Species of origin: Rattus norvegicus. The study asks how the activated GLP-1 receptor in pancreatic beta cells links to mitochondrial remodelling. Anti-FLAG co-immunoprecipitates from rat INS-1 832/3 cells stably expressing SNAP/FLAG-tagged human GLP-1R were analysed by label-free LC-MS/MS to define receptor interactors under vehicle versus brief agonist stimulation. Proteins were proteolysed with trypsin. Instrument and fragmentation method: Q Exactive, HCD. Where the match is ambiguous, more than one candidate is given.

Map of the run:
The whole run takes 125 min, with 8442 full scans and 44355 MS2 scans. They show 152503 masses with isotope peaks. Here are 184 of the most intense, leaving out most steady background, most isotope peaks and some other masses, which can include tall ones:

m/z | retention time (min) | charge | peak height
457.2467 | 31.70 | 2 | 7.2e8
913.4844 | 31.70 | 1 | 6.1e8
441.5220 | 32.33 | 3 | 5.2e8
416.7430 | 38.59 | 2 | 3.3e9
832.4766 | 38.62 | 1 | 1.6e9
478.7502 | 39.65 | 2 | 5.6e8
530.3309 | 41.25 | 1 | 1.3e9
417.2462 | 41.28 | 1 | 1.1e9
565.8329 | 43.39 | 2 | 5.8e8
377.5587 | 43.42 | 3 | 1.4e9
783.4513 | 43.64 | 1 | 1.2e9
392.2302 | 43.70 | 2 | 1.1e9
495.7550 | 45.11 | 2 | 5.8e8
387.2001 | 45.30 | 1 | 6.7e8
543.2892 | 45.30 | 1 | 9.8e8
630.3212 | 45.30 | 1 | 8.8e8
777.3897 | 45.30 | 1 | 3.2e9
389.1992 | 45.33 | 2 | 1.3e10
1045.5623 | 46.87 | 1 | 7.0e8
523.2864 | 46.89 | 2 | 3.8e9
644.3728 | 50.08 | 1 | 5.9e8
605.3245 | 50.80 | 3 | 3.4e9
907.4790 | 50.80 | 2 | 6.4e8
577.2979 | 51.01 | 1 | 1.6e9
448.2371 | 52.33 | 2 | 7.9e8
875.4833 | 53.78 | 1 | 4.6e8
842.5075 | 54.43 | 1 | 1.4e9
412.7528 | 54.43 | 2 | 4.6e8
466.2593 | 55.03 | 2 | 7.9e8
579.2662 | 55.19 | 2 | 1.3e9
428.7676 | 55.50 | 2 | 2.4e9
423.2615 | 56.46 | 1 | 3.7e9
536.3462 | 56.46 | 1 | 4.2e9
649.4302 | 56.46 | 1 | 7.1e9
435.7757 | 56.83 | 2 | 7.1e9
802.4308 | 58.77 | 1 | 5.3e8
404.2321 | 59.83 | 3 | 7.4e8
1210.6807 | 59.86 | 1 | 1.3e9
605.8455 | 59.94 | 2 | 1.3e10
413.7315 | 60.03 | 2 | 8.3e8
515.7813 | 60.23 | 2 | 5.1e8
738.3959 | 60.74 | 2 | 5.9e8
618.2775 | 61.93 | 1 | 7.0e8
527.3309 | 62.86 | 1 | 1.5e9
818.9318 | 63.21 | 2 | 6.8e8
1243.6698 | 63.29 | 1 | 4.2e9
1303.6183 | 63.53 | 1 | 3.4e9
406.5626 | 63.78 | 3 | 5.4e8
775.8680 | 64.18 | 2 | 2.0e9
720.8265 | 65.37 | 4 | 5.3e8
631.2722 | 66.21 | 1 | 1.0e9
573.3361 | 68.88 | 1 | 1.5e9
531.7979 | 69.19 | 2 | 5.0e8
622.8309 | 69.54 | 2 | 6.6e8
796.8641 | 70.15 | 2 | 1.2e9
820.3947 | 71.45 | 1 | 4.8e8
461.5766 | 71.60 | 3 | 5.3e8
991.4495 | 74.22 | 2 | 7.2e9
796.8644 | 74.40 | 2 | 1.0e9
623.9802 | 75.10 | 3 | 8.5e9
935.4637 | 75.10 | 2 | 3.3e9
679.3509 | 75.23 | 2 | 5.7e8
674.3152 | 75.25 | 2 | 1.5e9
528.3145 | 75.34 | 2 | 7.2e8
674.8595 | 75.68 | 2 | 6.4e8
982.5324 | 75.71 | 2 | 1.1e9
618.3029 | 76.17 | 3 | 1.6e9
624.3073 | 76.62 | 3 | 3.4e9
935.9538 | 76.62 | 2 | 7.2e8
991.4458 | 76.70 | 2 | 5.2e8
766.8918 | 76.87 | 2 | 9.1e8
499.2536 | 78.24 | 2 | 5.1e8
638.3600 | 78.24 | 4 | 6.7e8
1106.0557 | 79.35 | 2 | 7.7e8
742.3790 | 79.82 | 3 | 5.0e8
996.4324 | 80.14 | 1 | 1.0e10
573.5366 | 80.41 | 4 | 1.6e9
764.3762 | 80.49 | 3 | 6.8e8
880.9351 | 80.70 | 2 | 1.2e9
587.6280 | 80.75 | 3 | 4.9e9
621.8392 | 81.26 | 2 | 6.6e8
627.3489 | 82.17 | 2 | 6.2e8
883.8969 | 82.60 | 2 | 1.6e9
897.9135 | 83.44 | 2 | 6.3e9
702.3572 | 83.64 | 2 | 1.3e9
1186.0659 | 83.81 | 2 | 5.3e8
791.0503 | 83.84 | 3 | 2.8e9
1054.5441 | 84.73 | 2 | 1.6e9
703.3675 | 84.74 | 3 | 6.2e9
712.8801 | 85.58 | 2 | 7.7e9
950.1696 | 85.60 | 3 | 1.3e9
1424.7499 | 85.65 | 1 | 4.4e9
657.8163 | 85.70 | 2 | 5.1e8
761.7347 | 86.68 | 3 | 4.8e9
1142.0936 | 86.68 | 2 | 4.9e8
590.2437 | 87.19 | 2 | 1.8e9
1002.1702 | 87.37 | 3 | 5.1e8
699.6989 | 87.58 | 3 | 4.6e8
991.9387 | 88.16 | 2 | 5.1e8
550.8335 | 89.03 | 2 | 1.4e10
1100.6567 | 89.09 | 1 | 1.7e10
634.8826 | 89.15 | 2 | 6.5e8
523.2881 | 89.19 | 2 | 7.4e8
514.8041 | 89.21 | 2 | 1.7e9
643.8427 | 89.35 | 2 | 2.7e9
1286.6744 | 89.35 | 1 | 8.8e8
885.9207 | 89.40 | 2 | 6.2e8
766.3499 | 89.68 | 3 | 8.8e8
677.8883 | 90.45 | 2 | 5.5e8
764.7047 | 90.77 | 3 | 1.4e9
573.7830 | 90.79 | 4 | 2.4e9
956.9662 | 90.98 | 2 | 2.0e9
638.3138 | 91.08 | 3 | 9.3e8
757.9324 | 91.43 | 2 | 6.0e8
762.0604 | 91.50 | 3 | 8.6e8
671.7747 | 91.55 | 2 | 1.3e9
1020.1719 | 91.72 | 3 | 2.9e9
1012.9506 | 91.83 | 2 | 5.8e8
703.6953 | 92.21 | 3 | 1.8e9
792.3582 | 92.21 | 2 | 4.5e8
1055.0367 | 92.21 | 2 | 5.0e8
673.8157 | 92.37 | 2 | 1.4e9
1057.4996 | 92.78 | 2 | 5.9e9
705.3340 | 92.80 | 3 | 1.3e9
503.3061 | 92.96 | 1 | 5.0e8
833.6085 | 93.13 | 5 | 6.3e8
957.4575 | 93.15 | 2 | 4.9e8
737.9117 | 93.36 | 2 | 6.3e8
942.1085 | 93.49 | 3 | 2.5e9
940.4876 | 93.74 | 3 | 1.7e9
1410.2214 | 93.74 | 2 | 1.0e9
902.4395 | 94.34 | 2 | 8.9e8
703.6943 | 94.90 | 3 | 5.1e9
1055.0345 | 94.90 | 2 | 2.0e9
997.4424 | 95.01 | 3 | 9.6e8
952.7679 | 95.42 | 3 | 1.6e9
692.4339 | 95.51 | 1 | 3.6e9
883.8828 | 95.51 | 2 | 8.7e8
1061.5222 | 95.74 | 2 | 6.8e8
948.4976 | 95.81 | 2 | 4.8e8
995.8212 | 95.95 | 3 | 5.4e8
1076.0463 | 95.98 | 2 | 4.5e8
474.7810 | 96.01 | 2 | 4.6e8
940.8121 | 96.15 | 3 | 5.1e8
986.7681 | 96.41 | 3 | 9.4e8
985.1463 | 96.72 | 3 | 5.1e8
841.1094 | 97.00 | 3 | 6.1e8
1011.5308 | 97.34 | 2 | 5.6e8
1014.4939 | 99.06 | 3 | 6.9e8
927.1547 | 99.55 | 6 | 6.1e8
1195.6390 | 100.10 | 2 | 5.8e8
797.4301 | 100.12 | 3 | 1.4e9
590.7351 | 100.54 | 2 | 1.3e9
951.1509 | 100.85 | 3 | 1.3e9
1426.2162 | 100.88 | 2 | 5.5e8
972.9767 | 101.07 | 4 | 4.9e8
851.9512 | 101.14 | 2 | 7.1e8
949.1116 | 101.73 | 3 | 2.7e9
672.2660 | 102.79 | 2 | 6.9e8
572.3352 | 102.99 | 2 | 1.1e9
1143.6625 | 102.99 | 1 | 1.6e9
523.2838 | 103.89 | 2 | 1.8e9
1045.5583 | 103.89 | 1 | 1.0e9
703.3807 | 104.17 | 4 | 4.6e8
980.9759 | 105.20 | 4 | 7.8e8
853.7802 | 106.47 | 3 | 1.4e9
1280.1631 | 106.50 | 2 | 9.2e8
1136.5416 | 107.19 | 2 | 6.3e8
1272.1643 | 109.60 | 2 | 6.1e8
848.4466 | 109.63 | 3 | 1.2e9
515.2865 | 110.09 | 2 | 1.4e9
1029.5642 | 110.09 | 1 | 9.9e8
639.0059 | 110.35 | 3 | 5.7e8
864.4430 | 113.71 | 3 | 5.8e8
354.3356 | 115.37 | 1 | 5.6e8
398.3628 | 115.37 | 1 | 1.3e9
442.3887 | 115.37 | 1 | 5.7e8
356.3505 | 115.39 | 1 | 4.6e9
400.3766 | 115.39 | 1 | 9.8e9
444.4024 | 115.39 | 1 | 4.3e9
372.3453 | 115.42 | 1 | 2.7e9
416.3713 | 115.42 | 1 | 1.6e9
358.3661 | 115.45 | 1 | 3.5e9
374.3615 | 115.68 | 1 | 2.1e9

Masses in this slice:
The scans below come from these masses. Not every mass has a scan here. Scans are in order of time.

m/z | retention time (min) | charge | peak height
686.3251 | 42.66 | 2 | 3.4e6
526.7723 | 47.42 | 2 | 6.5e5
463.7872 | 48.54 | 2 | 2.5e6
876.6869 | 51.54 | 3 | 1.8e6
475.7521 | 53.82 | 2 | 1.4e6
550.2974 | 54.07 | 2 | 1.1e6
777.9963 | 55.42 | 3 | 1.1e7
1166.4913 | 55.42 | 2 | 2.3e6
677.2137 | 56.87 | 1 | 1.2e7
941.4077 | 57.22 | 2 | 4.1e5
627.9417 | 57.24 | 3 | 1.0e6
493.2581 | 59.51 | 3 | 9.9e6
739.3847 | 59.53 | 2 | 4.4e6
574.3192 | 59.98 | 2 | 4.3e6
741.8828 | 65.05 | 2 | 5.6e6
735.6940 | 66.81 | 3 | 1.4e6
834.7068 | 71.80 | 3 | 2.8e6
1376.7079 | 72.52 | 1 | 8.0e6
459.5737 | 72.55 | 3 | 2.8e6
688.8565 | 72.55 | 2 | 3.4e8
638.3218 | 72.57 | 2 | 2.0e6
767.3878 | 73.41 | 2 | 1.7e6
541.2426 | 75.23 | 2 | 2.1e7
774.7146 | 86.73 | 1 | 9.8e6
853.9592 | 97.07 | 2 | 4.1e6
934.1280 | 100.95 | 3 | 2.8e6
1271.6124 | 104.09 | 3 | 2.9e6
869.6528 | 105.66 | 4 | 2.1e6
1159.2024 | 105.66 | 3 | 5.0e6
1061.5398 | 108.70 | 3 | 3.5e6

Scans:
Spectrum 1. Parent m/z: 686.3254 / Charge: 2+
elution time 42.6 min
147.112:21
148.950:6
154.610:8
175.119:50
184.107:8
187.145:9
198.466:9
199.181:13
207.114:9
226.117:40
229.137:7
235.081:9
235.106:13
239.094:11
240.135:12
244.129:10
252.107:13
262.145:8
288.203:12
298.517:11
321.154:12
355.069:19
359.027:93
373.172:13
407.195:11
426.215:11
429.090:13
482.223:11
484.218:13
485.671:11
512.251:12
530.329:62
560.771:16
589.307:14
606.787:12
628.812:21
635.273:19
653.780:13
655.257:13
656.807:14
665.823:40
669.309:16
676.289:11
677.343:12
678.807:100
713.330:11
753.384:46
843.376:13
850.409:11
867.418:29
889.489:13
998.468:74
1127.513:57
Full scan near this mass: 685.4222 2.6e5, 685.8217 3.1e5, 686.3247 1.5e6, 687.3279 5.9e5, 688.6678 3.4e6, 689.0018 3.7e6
Identified fragments:
y1	175.12
b2-H2O	226.12
b2	244.13
b3	373.17
y6	753.38
y7-NH3	850.41
y8	998.47
y9	1127.51
Top candidate: DKEMNSQIYSR picked at isotope +1 (firm, 99%)

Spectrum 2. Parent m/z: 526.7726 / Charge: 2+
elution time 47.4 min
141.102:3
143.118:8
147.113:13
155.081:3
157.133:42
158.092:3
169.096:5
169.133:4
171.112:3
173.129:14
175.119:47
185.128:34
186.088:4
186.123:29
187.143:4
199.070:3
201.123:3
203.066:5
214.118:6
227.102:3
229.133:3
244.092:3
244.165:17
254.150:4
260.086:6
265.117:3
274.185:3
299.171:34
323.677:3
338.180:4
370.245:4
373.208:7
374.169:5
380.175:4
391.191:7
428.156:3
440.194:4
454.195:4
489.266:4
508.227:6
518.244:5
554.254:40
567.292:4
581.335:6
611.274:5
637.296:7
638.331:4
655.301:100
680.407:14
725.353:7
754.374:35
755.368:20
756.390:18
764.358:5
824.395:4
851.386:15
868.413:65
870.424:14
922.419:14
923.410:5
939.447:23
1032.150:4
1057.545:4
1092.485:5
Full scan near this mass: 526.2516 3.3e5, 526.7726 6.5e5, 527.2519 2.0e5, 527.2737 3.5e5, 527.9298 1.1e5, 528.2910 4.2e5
Identified fragments:
a2	157.13
y1-NH3	158.09
internal VT-CO	173.13
y1	175.12
b2	185.13
internal AN	186.09
internal NV-CO	186.12
internal VT	201.12
internal NV	214.12
internal TY	265.12
b3	299.17
y3-NH3	374.17
y3	391.19
y4	554.25
y5-H2O	637.30
y5	655.30
y6	754.37
y7-NH3	851.39
y7	868.41
y8-NH3	922.42
y8	939.45
Top candidate: LANVTYTDR (firm, 99%)

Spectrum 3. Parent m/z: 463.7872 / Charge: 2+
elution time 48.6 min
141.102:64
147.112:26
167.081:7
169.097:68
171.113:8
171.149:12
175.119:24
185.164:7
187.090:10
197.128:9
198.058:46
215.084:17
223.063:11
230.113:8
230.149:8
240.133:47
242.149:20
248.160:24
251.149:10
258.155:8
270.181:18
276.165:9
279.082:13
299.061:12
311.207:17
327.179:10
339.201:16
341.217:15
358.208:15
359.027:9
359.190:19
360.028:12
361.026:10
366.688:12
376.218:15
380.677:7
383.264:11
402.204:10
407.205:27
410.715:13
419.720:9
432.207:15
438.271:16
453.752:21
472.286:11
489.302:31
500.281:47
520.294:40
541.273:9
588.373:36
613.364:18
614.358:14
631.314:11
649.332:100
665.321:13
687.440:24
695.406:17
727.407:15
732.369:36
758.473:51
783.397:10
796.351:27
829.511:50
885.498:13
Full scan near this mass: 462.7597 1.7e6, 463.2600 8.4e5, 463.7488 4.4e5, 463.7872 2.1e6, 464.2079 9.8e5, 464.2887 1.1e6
Identified fragments:
a2	141.10
y1	147.11
b2	169.10
y2-H2O	230.15
b3	240.13
internal AAV	242.15
y2	248.16
internal AVV	270.18
a4	311.21
b4	339.20
internal VLQ	341.22
y3-H2O	358.21
y3-NH3	359.19
y3	376.22
internal AVVL	383.26
b5	438.27
y4	489.30
y5	588.37
y6	687.44
y7	758.47
y8	829.51
Top candidate: PAAVVLQTK (firm, 99%)

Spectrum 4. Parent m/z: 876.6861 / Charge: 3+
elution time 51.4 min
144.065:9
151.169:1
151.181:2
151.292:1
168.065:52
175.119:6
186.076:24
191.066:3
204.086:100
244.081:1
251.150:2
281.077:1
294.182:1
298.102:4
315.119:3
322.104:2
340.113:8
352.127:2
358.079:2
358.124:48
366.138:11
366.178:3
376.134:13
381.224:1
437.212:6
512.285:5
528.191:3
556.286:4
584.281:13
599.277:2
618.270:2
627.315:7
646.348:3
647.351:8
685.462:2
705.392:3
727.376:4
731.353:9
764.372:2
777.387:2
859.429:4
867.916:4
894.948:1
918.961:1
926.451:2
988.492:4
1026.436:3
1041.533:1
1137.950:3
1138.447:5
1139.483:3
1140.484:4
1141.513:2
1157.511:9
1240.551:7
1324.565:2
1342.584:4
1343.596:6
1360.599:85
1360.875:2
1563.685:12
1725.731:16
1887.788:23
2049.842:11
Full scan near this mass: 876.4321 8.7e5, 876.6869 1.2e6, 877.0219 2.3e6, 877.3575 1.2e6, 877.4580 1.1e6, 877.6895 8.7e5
Identified fragments: no ion series assigned
Top candidate: unknown

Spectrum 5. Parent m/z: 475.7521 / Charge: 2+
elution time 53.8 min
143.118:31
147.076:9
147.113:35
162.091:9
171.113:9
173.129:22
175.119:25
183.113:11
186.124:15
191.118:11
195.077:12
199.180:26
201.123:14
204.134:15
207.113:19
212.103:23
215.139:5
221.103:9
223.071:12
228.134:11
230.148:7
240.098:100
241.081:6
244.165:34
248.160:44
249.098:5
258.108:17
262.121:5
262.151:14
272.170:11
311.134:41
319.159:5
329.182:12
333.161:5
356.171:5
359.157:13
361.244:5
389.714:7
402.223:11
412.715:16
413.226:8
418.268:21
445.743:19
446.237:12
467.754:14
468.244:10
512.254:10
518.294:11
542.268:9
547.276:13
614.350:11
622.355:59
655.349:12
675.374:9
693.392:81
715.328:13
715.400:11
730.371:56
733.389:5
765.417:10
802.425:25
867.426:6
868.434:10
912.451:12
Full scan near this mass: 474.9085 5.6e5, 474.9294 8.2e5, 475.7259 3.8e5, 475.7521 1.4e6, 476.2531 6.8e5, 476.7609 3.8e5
Identified fragments:
y1	147.11
y4-NH3++	201.12
internal GGL	228.13
y2-H2O	230.15
b2-H2O	240.10
b2-NH3	241.08
y2	248.16
b2	258.11
internal FGG	262.12
b3-H2O	311.13
internal GGLT	329.18
y3	361.24
y8-H2O++	402.22
y4	418.27
y6	622.36
y7	693.39
Top candidate: EQAFGGLTK (firm, 99%)

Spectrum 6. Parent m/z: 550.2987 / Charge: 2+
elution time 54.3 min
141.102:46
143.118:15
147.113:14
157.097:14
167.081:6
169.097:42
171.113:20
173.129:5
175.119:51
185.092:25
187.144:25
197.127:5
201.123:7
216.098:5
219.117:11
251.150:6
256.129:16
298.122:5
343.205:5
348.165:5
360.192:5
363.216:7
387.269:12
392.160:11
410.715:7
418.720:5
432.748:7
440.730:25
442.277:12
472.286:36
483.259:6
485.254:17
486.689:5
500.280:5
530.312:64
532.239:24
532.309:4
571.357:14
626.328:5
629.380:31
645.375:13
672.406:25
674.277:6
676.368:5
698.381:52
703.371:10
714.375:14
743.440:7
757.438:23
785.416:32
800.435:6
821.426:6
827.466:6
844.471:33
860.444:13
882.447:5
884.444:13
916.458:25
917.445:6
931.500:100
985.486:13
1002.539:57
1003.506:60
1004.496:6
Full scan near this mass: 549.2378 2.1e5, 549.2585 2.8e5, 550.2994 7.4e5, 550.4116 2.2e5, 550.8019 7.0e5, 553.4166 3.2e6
Identified fragments:
y1	175.12
a2	187.14
b2-H2O	197.13
b7	698.38
y8	884.44
y9	985.49
Top candidate: LTADSPIPER picked at isotope +1 (tentative, 55%)

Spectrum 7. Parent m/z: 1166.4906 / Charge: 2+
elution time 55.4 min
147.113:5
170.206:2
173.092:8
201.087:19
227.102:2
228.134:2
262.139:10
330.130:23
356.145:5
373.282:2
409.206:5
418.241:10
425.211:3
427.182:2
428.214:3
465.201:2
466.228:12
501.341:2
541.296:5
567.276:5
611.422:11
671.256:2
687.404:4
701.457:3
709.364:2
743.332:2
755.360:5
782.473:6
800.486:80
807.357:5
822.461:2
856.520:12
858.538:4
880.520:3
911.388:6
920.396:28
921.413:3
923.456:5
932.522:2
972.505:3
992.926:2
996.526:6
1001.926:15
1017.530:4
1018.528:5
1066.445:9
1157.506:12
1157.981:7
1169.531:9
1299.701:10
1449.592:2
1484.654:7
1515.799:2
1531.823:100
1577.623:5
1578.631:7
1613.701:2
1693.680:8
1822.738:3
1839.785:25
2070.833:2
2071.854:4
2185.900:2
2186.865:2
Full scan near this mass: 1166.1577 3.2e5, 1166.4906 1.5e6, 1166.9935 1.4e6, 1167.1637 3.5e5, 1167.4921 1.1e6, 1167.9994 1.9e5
Identified fragments:
y1	147.11
a2	173.09
b2	201.09
internal PE	227.10
y2	262.14
b3	330.13
internal PEE	356.15
y3	409.21
internal PEEA	427.18
y4	466.23
y5	567.28
y7	755.36
y14++	807.36
y16-H2O++	911.39
y16++	920.40
y17-H2O++	992.93
y17++	1001.93
y18++	1066.45
prec-NH3++	1157.98
y10	1169.53
y13	1484.65
b13	1577.62
b13 iso1	1578.63
y14	1613.70
y16-NH3	1822.74
y16	1839.79
b18	2070.83
Top candidate: AEEYPEEAEDREESTTGFDK (firm, 99%)

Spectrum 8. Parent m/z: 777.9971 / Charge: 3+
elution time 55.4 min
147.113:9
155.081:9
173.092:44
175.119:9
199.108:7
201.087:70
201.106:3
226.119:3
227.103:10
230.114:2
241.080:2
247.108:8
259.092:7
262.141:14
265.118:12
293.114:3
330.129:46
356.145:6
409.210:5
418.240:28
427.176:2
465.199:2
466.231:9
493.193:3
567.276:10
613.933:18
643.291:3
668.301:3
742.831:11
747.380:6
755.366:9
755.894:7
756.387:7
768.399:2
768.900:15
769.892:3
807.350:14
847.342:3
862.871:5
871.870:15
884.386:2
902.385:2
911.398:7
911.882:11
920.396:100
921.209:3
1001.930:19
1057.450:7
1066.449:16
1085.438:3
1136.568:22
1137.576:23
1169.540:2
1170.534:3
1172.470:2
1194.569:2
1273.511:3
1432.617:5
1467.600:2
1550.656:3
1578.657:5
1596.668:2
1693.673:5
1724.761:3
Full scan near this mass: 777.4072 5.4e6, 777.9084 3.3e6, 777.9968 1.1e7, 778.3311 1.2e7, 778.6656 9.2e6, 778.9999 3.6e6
Same neutral mass as scan 7, at another charge and at about the same time. Recurring here: scan 7's y3, y4, y5, y10, y14++, y16++, y17++ and y18++.
Identified fragments:
y1	147.11
a2	173.09
internal PE-CO	199.11
b2	201.09
internal PE	227.10
internal EE-H2O	241.08
internal EE	259.09
y2	262.14
internal EY-CO	265.12
internal EY	293.11
b3	330.13
internal PEE	356.15
y3	409.21
a4	465.20
y4	466.23
b4	493.19
y5	567.28
y13++	742.83
y14++	807.35
y15-H2O++	862.87
y15++	871.87
y16-H2O++	911.40
y16-NH3++	911.88
y16++	920.40
y17++	1001.93
y18-H2O++	1057.45
y18++	1066.45
y10	1169.54
y10 iso1	1170.53
y14-NH3	1596.67
Top candidate: AEEYPEEAEDREESTTGFDK (firm, 99%)

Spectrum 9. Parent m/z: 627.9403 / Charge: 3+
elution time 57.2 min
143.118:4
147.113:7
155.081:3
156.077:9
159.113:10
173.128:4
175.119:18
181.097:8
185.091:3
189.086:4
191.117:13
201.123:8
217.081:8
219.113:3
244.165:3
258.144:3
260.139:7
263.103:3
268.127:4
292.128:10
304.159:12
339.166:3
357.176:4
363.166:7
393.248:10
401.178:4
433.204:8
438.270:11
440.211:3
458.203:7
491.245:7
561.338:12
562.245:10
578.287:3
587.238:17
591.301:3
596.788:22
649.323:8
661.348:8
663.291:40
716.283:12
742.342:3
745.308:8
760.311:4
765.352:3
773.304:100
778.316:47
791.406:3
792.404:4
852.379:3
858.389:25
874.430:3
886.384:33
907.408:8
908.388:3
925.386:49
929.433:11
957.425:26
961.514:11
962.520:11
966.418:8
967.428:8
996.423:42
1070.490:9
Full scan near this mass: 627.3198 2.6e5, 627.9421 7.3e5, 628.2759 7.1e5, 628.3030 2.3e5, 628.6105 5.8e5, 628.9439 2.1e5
Identified fragments:
y1	175.12
internal DT-CO	189.09
internal AF-CO	191.12
internal DT	217.08
internal AF	219.11
internal FD	263.10
y2	304.16
b3	401.18
y3	433.20
b4	458.20
y4	562.25
b5	587.24
y5	663.29
b6	716.28
a7	745.31
y6-H2O	760.31
b7	773.30
y6	778.32
a8	858.39
b8	886.38
y7	925.39
a9	929.43
b9	957.43
y8	996.42
Top candidate: REDGEEGIAFDTEEER (firm, 99%)

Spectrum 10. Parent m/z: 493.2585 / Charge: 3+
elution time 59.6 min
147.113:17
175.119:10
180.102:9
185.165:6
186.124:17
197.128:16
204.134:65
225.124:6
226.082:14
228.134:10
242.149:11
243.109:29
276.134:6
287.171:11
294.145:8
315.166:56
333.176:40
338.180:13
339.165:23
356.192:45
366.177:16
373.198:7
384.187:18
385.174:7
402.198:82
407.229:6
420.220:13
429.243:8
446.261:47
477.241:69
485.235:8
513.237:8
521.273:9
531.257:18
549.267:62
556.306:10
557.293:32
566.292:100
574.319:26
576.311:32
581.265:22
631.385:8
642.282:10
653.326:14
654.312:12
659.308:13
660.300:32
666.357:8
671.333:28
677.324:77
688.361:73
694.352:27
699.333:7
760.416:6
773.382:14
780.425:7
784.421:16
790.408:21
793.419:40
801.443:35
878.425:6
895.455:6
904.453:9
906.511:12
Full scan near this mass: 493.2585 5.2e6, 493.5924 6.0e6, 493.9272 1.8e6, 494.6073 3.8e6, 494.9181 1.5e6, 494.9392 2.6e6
Identified fragments:
y1	147.11
b2	186.12
y2	204.13
internal LN	228.13
internal QL	242.15
internal NQ	243.11
internal FQ	276.13
b3	287.17
y3-H2O	315.17
y3	333.18
b6++	339.17
internal QLN	356.19
b4-H2O	384.19
b4-NH3	385.17
b4	402.20
y4	446.26
internal NQLQ[+0.9840]	485.24
a5	521.27
b5-H2O	531.26
b5	549.27
y5-NH3	557.29
y5	574.32
b6-H2O	659.31
b6-NH3	660.30
y6-NH3	671.33
b6	677.32
y6	688.36
b7-NH3	773.38
y7-NH3	784.42
b7	790.41
y7	801.44
b8	904.45
Top candidate: KGTDFQLNQLQ[+0.9840]GK (firm, 99%)

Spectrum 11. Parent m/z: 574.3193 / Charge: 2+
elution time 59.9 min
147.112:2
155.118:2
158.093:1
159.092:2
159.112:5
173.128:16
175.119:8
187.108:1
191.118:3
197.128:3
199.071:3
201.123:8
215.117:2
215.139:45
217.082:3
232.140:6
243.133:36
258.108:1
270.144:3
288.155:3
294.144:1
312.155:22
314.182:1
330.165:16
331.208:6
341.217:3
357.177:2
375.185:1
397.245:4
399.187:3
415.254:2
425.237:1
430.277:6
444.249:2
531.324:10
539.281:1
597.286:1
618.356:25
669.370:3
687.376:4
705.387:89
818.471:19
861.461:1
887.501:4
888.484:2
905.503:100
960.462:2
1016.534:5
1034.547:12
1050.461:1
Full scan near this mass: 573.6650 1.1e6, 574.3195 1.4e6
Identified fragments:
y1-NH3	158.09
internal SI-CO	173.13
y1	175.12
internal ES-H2O	199.07
internal SI	201.12
a2	215.14
internal ES	217.08
y2	232.14
b2	243.13
internal SIS-H2O	270.14
internal SIS	288.16
b3-H2O	312.16
y3-NH3	314.18
b3	330.17
y3	331.21
internal SISS	375.19
b4-H2O	425.24
y4	430.28
y9-H2O++	444.25
y5	531.32
y6	618.36
y7-H2O	687.38
y7	705.39
y8	818.47
y9-H2O	887.50
y9-NH3	888.48
y9	905.50
y10-H2O	1016.53
y10	1034.55
Top candidate: LESISSTVVGR (firm, 99%)

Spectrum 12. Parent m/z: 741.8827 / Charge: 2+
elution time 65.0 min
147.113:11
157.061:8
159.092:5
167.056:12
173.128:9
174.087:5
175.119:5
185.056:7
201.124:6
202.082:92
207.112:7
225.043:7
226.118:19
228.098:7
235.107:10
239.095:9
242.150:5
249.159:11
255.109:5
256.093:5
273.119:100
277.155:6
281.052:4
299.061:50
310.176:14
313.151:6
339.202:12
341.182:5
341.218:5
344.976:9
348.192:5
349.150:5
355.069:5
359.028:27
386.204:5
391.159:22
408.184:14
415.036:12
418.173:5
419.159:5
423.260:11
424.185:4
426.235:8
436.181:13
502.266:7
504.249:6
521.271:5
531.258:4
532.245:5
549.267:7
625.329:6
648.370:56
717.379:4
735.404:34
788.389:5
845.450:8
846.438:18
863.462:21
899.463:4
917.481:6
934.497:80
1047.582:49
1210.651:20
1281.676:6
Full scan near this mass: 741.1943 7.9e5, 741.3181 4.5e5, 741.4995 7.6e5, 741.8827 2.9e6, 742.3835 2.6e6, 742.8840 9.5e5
Identified fragments:
y1	147.11
a2	174.09
b2-NH3	185.06
b2	202.08
internal AY-CO	207.11
internal PQ	226.12
internal AY	235.11
internal QL	242.15
internal YL-CO	249.16
b3-H2O	255.11
b3-NH3	256.09
b3	273.12
internal YL	277.16
y2	310.18
internal QSP	313.15
internal PQL	339.20
internal AYL	348.19
internal NAY	349.15
a4	408.18
b4-H2O	418.17
b4-NH3	419.16
y3	423.26
internal SPQL	426.24
b4	436.18
internal PQLY	502.27
a5	521.27
b5-H2O	531.26
b5-NH3	532.25
b5	549.27
y5	648.37
y6	735.40
y7-H2O	845.45
y7-NH3	846.44
y7	863.46
y8	934.50
y9	1047.58
y10	1210.65
y11	1281.68
Top candidate: SNAYLAQSPQLYK (firm, 99%)

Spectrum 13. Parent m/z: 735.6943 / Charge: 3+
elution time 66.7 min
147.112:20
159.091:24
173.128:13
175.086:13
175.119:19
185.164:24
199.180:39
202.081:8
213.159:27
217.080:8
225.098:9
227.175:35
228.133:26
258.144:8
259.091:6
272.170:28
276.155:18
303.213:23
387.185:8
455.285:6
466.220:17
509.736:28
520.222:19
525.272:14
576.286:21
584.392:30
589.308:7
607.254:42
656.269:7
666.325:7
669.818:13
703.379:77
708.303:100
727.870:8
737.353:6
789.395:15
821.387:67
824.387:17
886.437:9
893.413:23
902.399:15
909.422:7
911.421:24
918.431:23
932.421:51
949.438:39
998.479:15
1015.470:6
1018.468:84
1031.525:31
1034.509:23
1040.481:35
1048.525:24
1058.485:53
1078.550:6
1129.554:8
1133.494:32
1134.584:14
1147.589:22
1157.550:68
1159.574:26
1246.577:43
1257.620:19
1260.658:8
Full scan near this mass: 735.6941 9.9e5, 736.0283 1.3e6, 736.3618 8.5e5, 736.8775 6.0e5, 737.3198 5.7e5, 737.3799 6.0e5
Identified fragments:
y1	147.11
internal ES	217.08
internal HS	225.10
internal VQ	228.13
y2-H2O	258.14
internal EE	259.09
y2	276.16
y3-H2O	387.19
y8-H2O++	466.22
y4	520.22
y5	607.25
y6	708.30
b7	737.35
y7	821.39
b8	824.39
b9-H2O	893.41
b9	911.42
y8-NH3	932.42
y8	949.44
b10-H2O	1040.48
y9	1048.53
b10	1058.49
a11	1129.55
y10	1147.59
b11	1157.55
Top candidate: AAIESQHSSFVVQITSDEEK (firm, 99%)

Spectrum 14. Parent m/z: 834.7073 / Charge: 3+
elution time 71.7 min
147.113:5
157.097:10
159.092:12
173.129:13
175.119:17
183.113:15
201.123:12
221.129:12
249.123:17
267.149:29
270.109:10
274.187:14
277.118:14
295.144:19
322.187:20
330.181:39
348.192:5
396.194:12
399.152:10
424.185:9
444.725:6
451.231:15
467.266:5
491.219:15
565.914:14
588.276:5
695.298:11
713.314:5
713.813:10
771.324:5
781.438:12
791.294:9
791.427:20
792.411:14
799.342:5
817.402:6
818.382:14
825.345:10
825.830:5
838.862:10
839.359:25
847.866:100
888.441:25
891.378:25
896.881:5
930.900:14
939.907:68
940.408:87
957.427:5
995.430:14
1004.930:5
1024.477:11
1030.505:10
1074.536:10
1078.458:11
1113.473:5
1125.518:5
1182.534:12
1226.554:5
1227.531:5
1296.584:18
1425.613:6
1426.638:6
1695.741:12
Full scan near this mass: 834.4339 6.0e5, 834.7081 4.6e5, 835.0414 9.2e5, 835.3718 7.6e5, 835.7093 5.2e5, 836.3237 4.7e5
Identified fragments:
a2	173.13
y1	175.12
b2-H2O	183.11
b2	201.12
internal TF-CO	221.13
internal TF	249.12
internal FF-CO	267.15
internal PGD	270.11
internal FE	277.12
internal FF	295.14
y2	322.19
b3-H2O	330.18
b3	348.19
internal TFF	396.19
internal PGDE	399.15
internal FFE	424.19
y3	451.23
y5	695.30
y12++	713.31
y14++	799.34
y15-H2O++	838.86
y15-NH3++	839.36
y15++	847.87
y16++	891.38
y17-H2O++	930.90
y17++	939.91
y17++ iso1	940.41
y18-H2O++	995.43
y8	1024.48
y9	1125.52
y10	1182.53
y11	1296.58
y12	1425.61
Top candidate: VTFFEPSPGDENGTSNKEDEFR (firm, 99%)

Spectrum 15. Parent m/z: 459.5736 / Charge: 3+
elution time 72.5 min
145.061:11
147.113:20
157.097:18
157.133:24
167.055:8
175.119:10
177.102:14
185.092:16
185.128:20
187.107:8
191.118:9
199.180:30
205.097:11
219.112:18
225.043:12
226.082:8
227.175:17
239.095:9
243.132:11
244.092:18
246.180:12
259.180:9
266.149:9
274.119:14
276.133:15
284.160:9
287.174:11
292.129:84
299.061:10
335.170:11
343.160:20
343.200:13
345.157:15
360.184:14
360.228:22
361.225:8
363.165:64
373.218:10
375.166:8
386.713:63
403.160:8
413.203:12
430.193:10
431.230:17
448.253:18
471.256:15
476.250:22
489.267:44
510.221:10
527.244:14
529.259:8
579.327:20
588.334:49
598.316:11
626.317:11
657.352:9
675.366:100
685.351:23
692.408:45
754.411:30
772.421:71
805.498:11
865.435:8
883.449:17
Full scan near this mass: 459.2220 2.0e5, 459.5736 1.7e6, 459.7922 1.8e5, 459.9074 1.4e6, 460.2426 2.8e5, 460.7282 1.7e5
Identified fragments:
b2	145.06
y1	147.11
internal PS-CO	157.10
internal AL-CO	157.13
internal GF-CO	177.10
internal PS	185.09
internal AL	185.13
internal SV	187.11
internal FA-CO	191.12
internal GF	205.10
internal FA	219.11
internal EN-H2O	226.08
internal LE	243.13
internal EN	244.09
y2	246.18
internal PSV-H2O	266.15
b3-H2O	274.12
internal GFA	276.13
internal PSV	284.16
b3	292.13
a4	335.17
internal VEN	343.16
y3-NH3	343.20
b4-H2O	345.16
b4	363.17
y7++	386.71
internal EPSV	413.20
internal SVEN	430.19
a5	448.25
y4-H2O	471.26
b5	476.25
y4	489.27
internal PSVEN	527.24
y5	588.33
internal PSVENV	626.32
y6-H2O	657.35
y6	675.37
y7-H2O	754.41
y7	772.42
y8-H2O	883.45
Top candidate: SGFALEPSVENVK (firm, 99%)

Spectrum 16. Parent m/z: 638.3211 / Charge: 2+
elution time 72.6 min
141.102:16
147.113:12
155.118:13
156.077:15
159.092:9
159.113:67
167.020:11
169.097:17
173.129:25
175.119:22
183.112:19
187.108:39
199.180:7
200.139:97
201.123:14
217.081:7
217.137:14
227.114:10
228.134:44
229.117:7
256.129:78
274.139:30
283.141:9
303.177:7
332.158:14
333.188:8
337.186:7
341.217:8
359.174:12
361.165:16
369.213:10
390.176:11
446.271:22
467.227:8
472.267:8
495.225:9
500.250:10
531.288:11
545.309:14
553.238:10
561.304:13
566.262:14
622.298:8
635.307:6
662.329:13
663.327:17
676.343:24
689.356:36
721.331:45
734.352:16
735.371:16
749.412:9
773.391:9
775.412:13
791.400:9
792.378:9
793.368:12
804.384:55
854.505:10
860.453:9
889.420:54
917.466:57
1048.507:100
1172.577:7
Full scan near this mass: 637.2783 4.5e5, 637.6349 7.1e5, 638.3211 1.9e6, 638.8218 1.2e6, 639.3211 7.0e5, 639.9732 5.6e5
Identified fragments:
y1	175.12
a2	200.14
b2	228.13
y3	333.19
b3	359.17
y4	446.27
y5	561.30
y6	689.36
y7	804.38
y8	917.47
y9	1048.51
Top candidate: NIMLDQDITGR (firm, 99%)

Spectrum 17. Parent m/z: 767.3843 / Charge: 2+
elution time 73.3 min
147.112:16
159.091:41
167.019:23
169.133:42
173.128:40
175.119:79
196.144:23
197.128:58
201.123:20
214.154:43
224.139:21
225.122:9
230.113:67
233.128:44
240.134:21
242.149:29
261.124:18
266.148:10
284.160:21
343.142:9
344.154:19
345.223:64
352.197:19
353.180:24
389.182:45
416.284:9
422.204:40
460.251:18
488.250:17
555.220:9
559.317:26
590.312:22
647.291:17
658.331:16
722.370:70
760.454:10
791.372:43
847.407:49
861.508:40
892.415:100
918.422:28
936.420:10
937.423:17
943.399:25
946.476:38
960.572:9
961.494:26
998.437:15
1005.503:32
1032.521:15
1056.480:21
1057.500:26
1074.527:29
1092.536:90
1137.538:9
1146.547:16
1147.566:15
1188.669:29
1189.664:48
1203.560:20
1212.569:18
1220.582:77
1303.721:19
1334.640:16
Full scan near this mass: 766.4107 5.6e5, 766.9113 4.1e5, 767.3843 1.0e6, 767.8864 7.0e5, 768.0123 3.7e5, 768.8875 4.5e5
Identified fragments:
y1	147.11
b3-H2O	240.13
y9	961.49
b10-H2O	998.44
y10	1032.52
y11	1146.55
Top candidate: ASVENASLEDLAEGK picked at isotope +1 (tentative, 55%)

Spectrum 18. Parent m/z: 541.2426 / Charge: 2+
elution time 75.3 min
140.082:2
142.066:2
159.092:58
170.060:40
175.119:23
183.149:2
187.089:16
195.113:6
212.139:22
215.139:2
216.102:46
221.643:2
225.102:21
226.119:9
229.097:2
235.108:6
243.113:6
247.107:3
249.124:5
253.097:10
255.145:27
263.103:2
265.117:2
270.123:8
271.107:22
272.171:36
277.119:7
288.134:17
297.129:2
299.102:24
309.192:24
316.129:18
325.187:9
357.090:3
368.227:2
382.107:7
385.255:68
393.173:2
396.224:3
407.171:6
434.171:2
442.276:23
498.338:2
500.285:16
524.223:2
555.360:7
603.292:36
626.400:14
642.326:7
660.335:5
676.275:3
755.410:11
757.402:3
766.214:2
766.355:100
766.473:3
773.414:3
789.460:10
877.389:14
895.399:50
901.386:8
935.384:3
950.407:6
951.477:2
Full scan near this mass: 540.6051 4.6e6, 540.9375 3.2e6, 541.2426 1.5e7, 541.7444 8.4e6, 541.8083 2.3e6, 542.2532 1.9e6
Identified fragments:
immonium W	159.09
y1	175.12
y2-NH3	255.15
y2	272.17
a2	288.13
b2	316.13
y3-NH3	368.23
internal YCD	382.11
y3	385.26
y4	500.29
y5	603.29
y6	766.36
y7-H2O	877.39
y7	895.40
Top candidate: WEYCDIPR (firm, 99%)

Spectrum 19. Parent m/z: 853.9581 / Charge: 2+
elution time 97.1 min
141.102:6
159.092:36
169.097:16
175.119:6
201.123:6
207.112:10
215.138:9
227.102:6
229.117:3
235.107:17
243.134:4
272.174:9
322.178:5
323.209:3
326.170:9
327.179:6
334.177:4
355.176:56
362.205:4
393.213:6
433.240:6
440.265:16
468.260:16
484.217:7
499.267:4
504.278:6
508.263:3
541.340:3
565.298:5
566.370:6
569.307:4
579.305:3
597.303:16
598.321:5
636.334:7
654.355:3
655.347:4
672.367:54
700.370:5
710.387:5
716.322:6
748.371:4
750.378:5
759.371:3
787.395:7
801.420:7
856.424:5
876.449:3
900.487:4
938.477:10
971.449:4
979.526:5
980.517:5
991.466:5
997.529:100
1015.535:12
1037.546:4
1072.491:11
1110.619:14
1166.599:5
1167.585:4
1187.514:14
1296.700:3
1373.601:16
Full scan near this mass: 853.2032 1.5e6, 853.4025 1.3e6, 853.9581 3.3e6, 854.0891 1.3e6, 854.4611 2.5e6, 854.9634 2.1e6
Identified fragments:
internal PA-CO	141.10
immonium W	159.09
internal PA	169.10
internal LD-CO	201.12
a2	215.14
internal LD	229.12
b2	243.13
b3-H2O	322.18
internal PLD	326.17
internal PAW	355.18
y3	362.21
b4-H2O	393.21
y4	433.24
internal IPAW	468.26
y10++	499.27
y5	504.28
internal PLDPAA	565.30
a5	569.31
b5	597.30
y7-H2O	654.36
y7-NH3	655.35
y7	672.37
b6	710.39
y8	787.40
y10-H2O	979.53
y10	997.53
y11	1110.62
y12	1296.70
Top candidate: EIPAWIPLDPAAANTK (firm, 99%)
Looks chimeric with: AYVWDTDEEYLFR, charge 2, m/z 853.89; its peaks: y1 175.12, b2 235.11, b3 334.18, y6 856.42, y7 971.45, y8 1072.49, y9 1187.51, y10 1373.60

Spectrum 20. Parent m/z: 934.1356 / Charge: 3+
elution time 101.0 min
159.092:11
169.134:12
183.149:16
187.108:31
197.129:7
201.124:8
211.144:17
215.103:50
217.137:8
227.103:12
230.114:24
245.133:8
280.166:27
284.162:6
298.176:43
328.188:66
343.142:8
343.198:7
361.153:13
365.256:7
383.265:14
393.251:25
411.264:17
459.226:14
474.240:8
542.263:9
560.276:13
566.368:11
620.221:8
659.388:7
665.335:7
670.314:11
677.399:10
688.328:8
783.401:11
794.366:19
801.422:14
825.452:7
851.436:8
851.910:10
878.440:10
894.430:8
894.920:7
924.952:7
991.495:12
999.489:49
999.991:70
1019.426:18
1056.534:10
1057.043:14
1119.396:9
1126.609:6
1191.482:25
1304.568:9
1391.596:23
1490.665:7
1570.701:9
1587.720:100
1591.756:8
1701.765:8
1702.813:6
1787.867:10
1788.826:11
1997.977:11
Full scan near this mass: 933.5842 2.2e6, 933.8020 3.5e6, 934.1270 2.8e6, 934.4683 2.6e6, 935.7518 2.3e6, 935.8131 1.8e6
Identified fragments:
a2	201.12
b3	328.19
b4	459.23
b5-H2O	542.26
b5	560.28
b6-H2O	670.31
b6	688.33
y21++	1057.04
Top candidate: DIVMTQAVFSN[+0.9840]PVTLGTSASISCRSSK (speculative, 35%); DIVMTQAVFSNPVTLGTSASISCRSSK picked at isotope +1 (speculative, 25%)
Deamidation and a 13C precursor both add about 1 Da.

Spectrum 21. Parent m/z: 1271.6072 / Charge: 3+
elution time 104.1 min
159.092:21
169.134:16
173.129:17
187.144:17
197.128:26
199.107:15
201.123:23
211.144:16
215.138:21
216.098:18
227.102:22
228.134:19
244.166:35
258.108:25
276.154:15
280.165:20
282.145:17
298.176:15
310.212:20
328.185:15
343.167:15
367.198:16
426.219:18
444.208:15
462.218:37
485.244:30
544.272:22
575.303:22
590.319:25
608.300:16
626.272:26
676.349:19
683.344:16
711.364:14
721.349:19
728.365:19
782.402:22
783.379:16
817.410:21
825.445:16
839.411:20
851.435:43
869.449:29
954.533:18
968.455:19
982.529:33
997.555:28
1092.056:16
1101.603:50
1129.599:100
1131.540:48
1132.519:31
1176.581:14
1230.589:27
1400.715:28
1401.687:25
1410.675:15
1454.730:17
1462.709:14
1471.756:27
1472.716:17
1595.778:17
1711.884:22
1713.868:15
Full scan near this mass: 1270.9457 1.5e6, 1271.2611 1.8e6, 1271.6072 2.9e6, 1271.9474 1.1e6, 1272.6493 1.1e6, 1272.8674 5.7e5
Identified fragments:
a2	187.14
b2-H2O	197.13
b2	215.14
internal GGI	228.13
y2	276.15
b3-H2O	310.21
y4-H2O	444.21
y4	462.22
y5	575.30
y6	676.35
y7	839.41
y8	968.46
y10	1230.59
Top candidate: LTLACGGIALN[+0.9840]SFDDLNPDCLGHAGLVYEYTLGEEK (tentative, 55%); LTLACGGIALNSFDDLN[+0.9840]PDCLGHAGLVYEYTLGEEK (speculative, 20%); LTLACGGIALNSFDDLNPDCLGHAGLVYEYTLGEEK picked at isotope +1 (speculative, 15%)
Deamidation and a 13C precursor both add about 1 Da.

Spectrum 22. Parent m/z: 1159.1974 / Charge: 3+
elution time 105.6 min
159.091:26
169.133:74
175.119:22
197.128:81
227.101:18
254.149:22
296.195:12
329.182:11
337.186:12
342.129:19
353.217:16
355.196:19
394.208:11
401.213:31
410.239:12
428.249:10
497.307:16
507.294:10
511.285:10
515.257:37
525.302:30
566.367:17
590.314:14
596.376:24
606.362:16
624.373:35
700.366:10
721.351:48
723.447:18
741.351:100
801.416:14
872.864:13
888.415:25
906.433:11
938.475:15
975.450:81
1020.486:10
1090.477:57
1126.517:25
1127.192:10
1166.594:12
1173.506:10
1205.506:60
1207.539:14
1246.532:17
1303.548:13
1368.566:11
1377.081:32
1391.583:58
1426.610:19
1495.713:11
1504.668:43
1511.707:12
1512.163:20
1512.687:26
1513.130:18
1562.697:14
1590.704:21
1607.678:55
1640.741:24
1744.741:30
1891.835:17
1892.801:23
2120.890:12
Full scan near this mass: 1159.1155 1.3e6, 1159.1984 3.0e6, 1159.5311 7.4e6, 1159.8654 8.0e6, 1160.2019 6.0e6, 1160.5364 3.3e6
Identified fragments:
immonium W	159.09
a2	169.13
y1	175.12
b2	197.13
internal PE	227.10
internal PVG	254.15
b3	296.20
internal GTGL	329.18
b4	353.22
internal PVGT	355.20
y3	401.21
b6	511.29
y4	515.26
internal PVGTGL	525.30
a7	596.38
b7-H2O	606.36
b7	624.37
b8	723.45
y6	741.35
y14++	872.86
y7	888.42
y8	975.45
y9	1090.48
y10	1205.51
y21++	1303.55
y22-NH3++	1368.57
y22++	1377.08
y11	1391.58
y23++	1426.61
y12	1504.67
y27++	1590.70
y13	1607.68
y14	1744.74
y17	2120.89
Top candidate: VPVGTGLVFDEQLNDFHCLWDDSFPENPER (firm, 99%)

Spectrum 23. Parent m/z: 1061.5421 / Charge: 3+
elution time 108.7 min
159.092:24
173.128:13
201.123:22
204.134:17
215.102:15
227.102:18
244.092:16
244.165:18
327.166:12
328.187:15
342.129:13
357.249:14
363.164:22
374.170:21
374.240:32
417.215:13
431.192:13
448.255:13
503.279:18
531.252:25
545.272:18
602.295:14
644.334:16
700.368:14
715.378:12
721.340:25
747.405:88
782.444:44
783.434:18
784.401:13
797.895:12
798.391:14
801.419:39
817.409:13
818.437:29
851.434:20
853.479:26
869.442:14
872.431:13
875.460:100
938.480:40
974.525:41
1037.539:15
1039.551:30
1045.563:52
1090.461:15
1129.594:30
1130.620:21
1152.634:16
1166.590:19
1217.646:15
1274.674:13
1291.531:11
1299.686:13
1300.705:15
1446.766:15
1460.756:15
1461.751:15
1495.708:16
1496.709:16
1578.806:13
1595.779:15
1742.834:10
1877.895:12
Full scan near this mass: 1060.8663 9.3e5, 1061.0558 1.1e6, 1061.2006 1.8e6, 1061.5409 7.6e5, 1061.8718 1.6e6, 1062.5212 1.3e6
Identified fragments:
y2	204.13
b4	363.16
internal PFE	374.17
y4	374.24
internal PFEG	431.19
y5	503.28
b6-H2O	545.27
b7-H2O	644.33
b8-H2O	715.38
y7	747.41
y8-NH3	801.42
y8	818.44
y9	875.46
y10	974.53
y11	1045.56
b15	1460.76
b15 iso1	1461.75
Top candidate: SAFGISVASIGDINQDGFQDIAVGAPFEGLGK picked at isotope +2 (good, 85%)

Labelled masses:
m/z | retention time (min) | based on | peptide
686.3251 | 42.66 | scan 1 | DKEMNSQIYSR picked at isotope +1
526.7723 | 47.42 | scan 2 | LANVTYTDR
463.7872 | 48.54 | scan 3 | PAAVVLQTK
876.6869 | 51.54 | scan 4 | unknown
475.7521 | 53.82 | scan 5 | EQAFGGLTK
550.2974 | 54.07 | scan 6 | LTADSPIPER picked at isotope +1 (uncertain)
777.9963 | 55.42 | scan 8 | AEEYPEEAEDREESTTGFDK
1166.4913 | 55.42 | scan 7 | AEEYPEEAEDREESTTGFDK
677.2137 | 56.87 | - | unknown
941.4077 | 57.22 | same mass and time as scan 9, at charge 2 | REDGEEGIAFDTEEER
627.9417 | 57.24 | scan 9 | REDGEEGIAFDTEEER
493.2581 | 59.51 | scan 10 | KGTDFQLNQLQ[+0.9840]GK
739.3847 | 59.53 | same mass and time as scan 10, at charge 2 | KGTDFQLNQLQ[+0.9840]GK
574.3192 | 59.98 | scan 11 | LESISSTVVGR
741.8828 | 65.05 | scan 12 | SNAYLAQSPQLYK
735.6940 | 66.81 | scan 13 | AAIESQHSSFVVQITSDEEK
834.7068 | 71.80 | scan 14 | VTFFEPSPGDENGTSNKEDEFR
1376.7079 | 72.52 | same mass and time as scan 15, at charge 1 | SGFALEPSVENVK
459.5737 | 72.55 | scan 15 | SGFALEPSVENVK
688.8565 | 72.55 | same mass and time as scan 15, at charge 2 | SGFALEPSVENVK
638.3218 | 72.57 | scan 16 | NIMLDQDITGR
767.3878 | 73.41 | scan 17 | ASVENASLEDLAEGK picked at isotope +1 (uncertain)
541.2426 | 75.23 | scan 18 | WEYCDIPR
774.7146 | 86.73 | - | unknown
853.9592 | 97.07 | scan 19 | EIPAWIPLDPAAANTK
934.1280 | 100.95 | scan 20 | DIVMTQAVFSN[+0.9840]PVTLGTSASISCRSSK (only a guess)
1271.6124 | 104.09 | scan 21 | LTLACGGIALN[+0.9840]SFDDLNPDCLGHAGLVYEYTLGEEK (uncertain)
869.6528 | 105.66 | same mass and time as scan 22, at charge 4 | VPVGTGLVFDEQLNDFHCLWDDSFPENPER
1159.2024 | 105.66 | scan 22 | VPVGTGLVFDEQLNDFHCLWDDSFPENPER
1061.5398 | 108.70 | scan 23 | SAFGISVASIGDINQDGFQDIAVGAPFEGLGK picked at isotope +2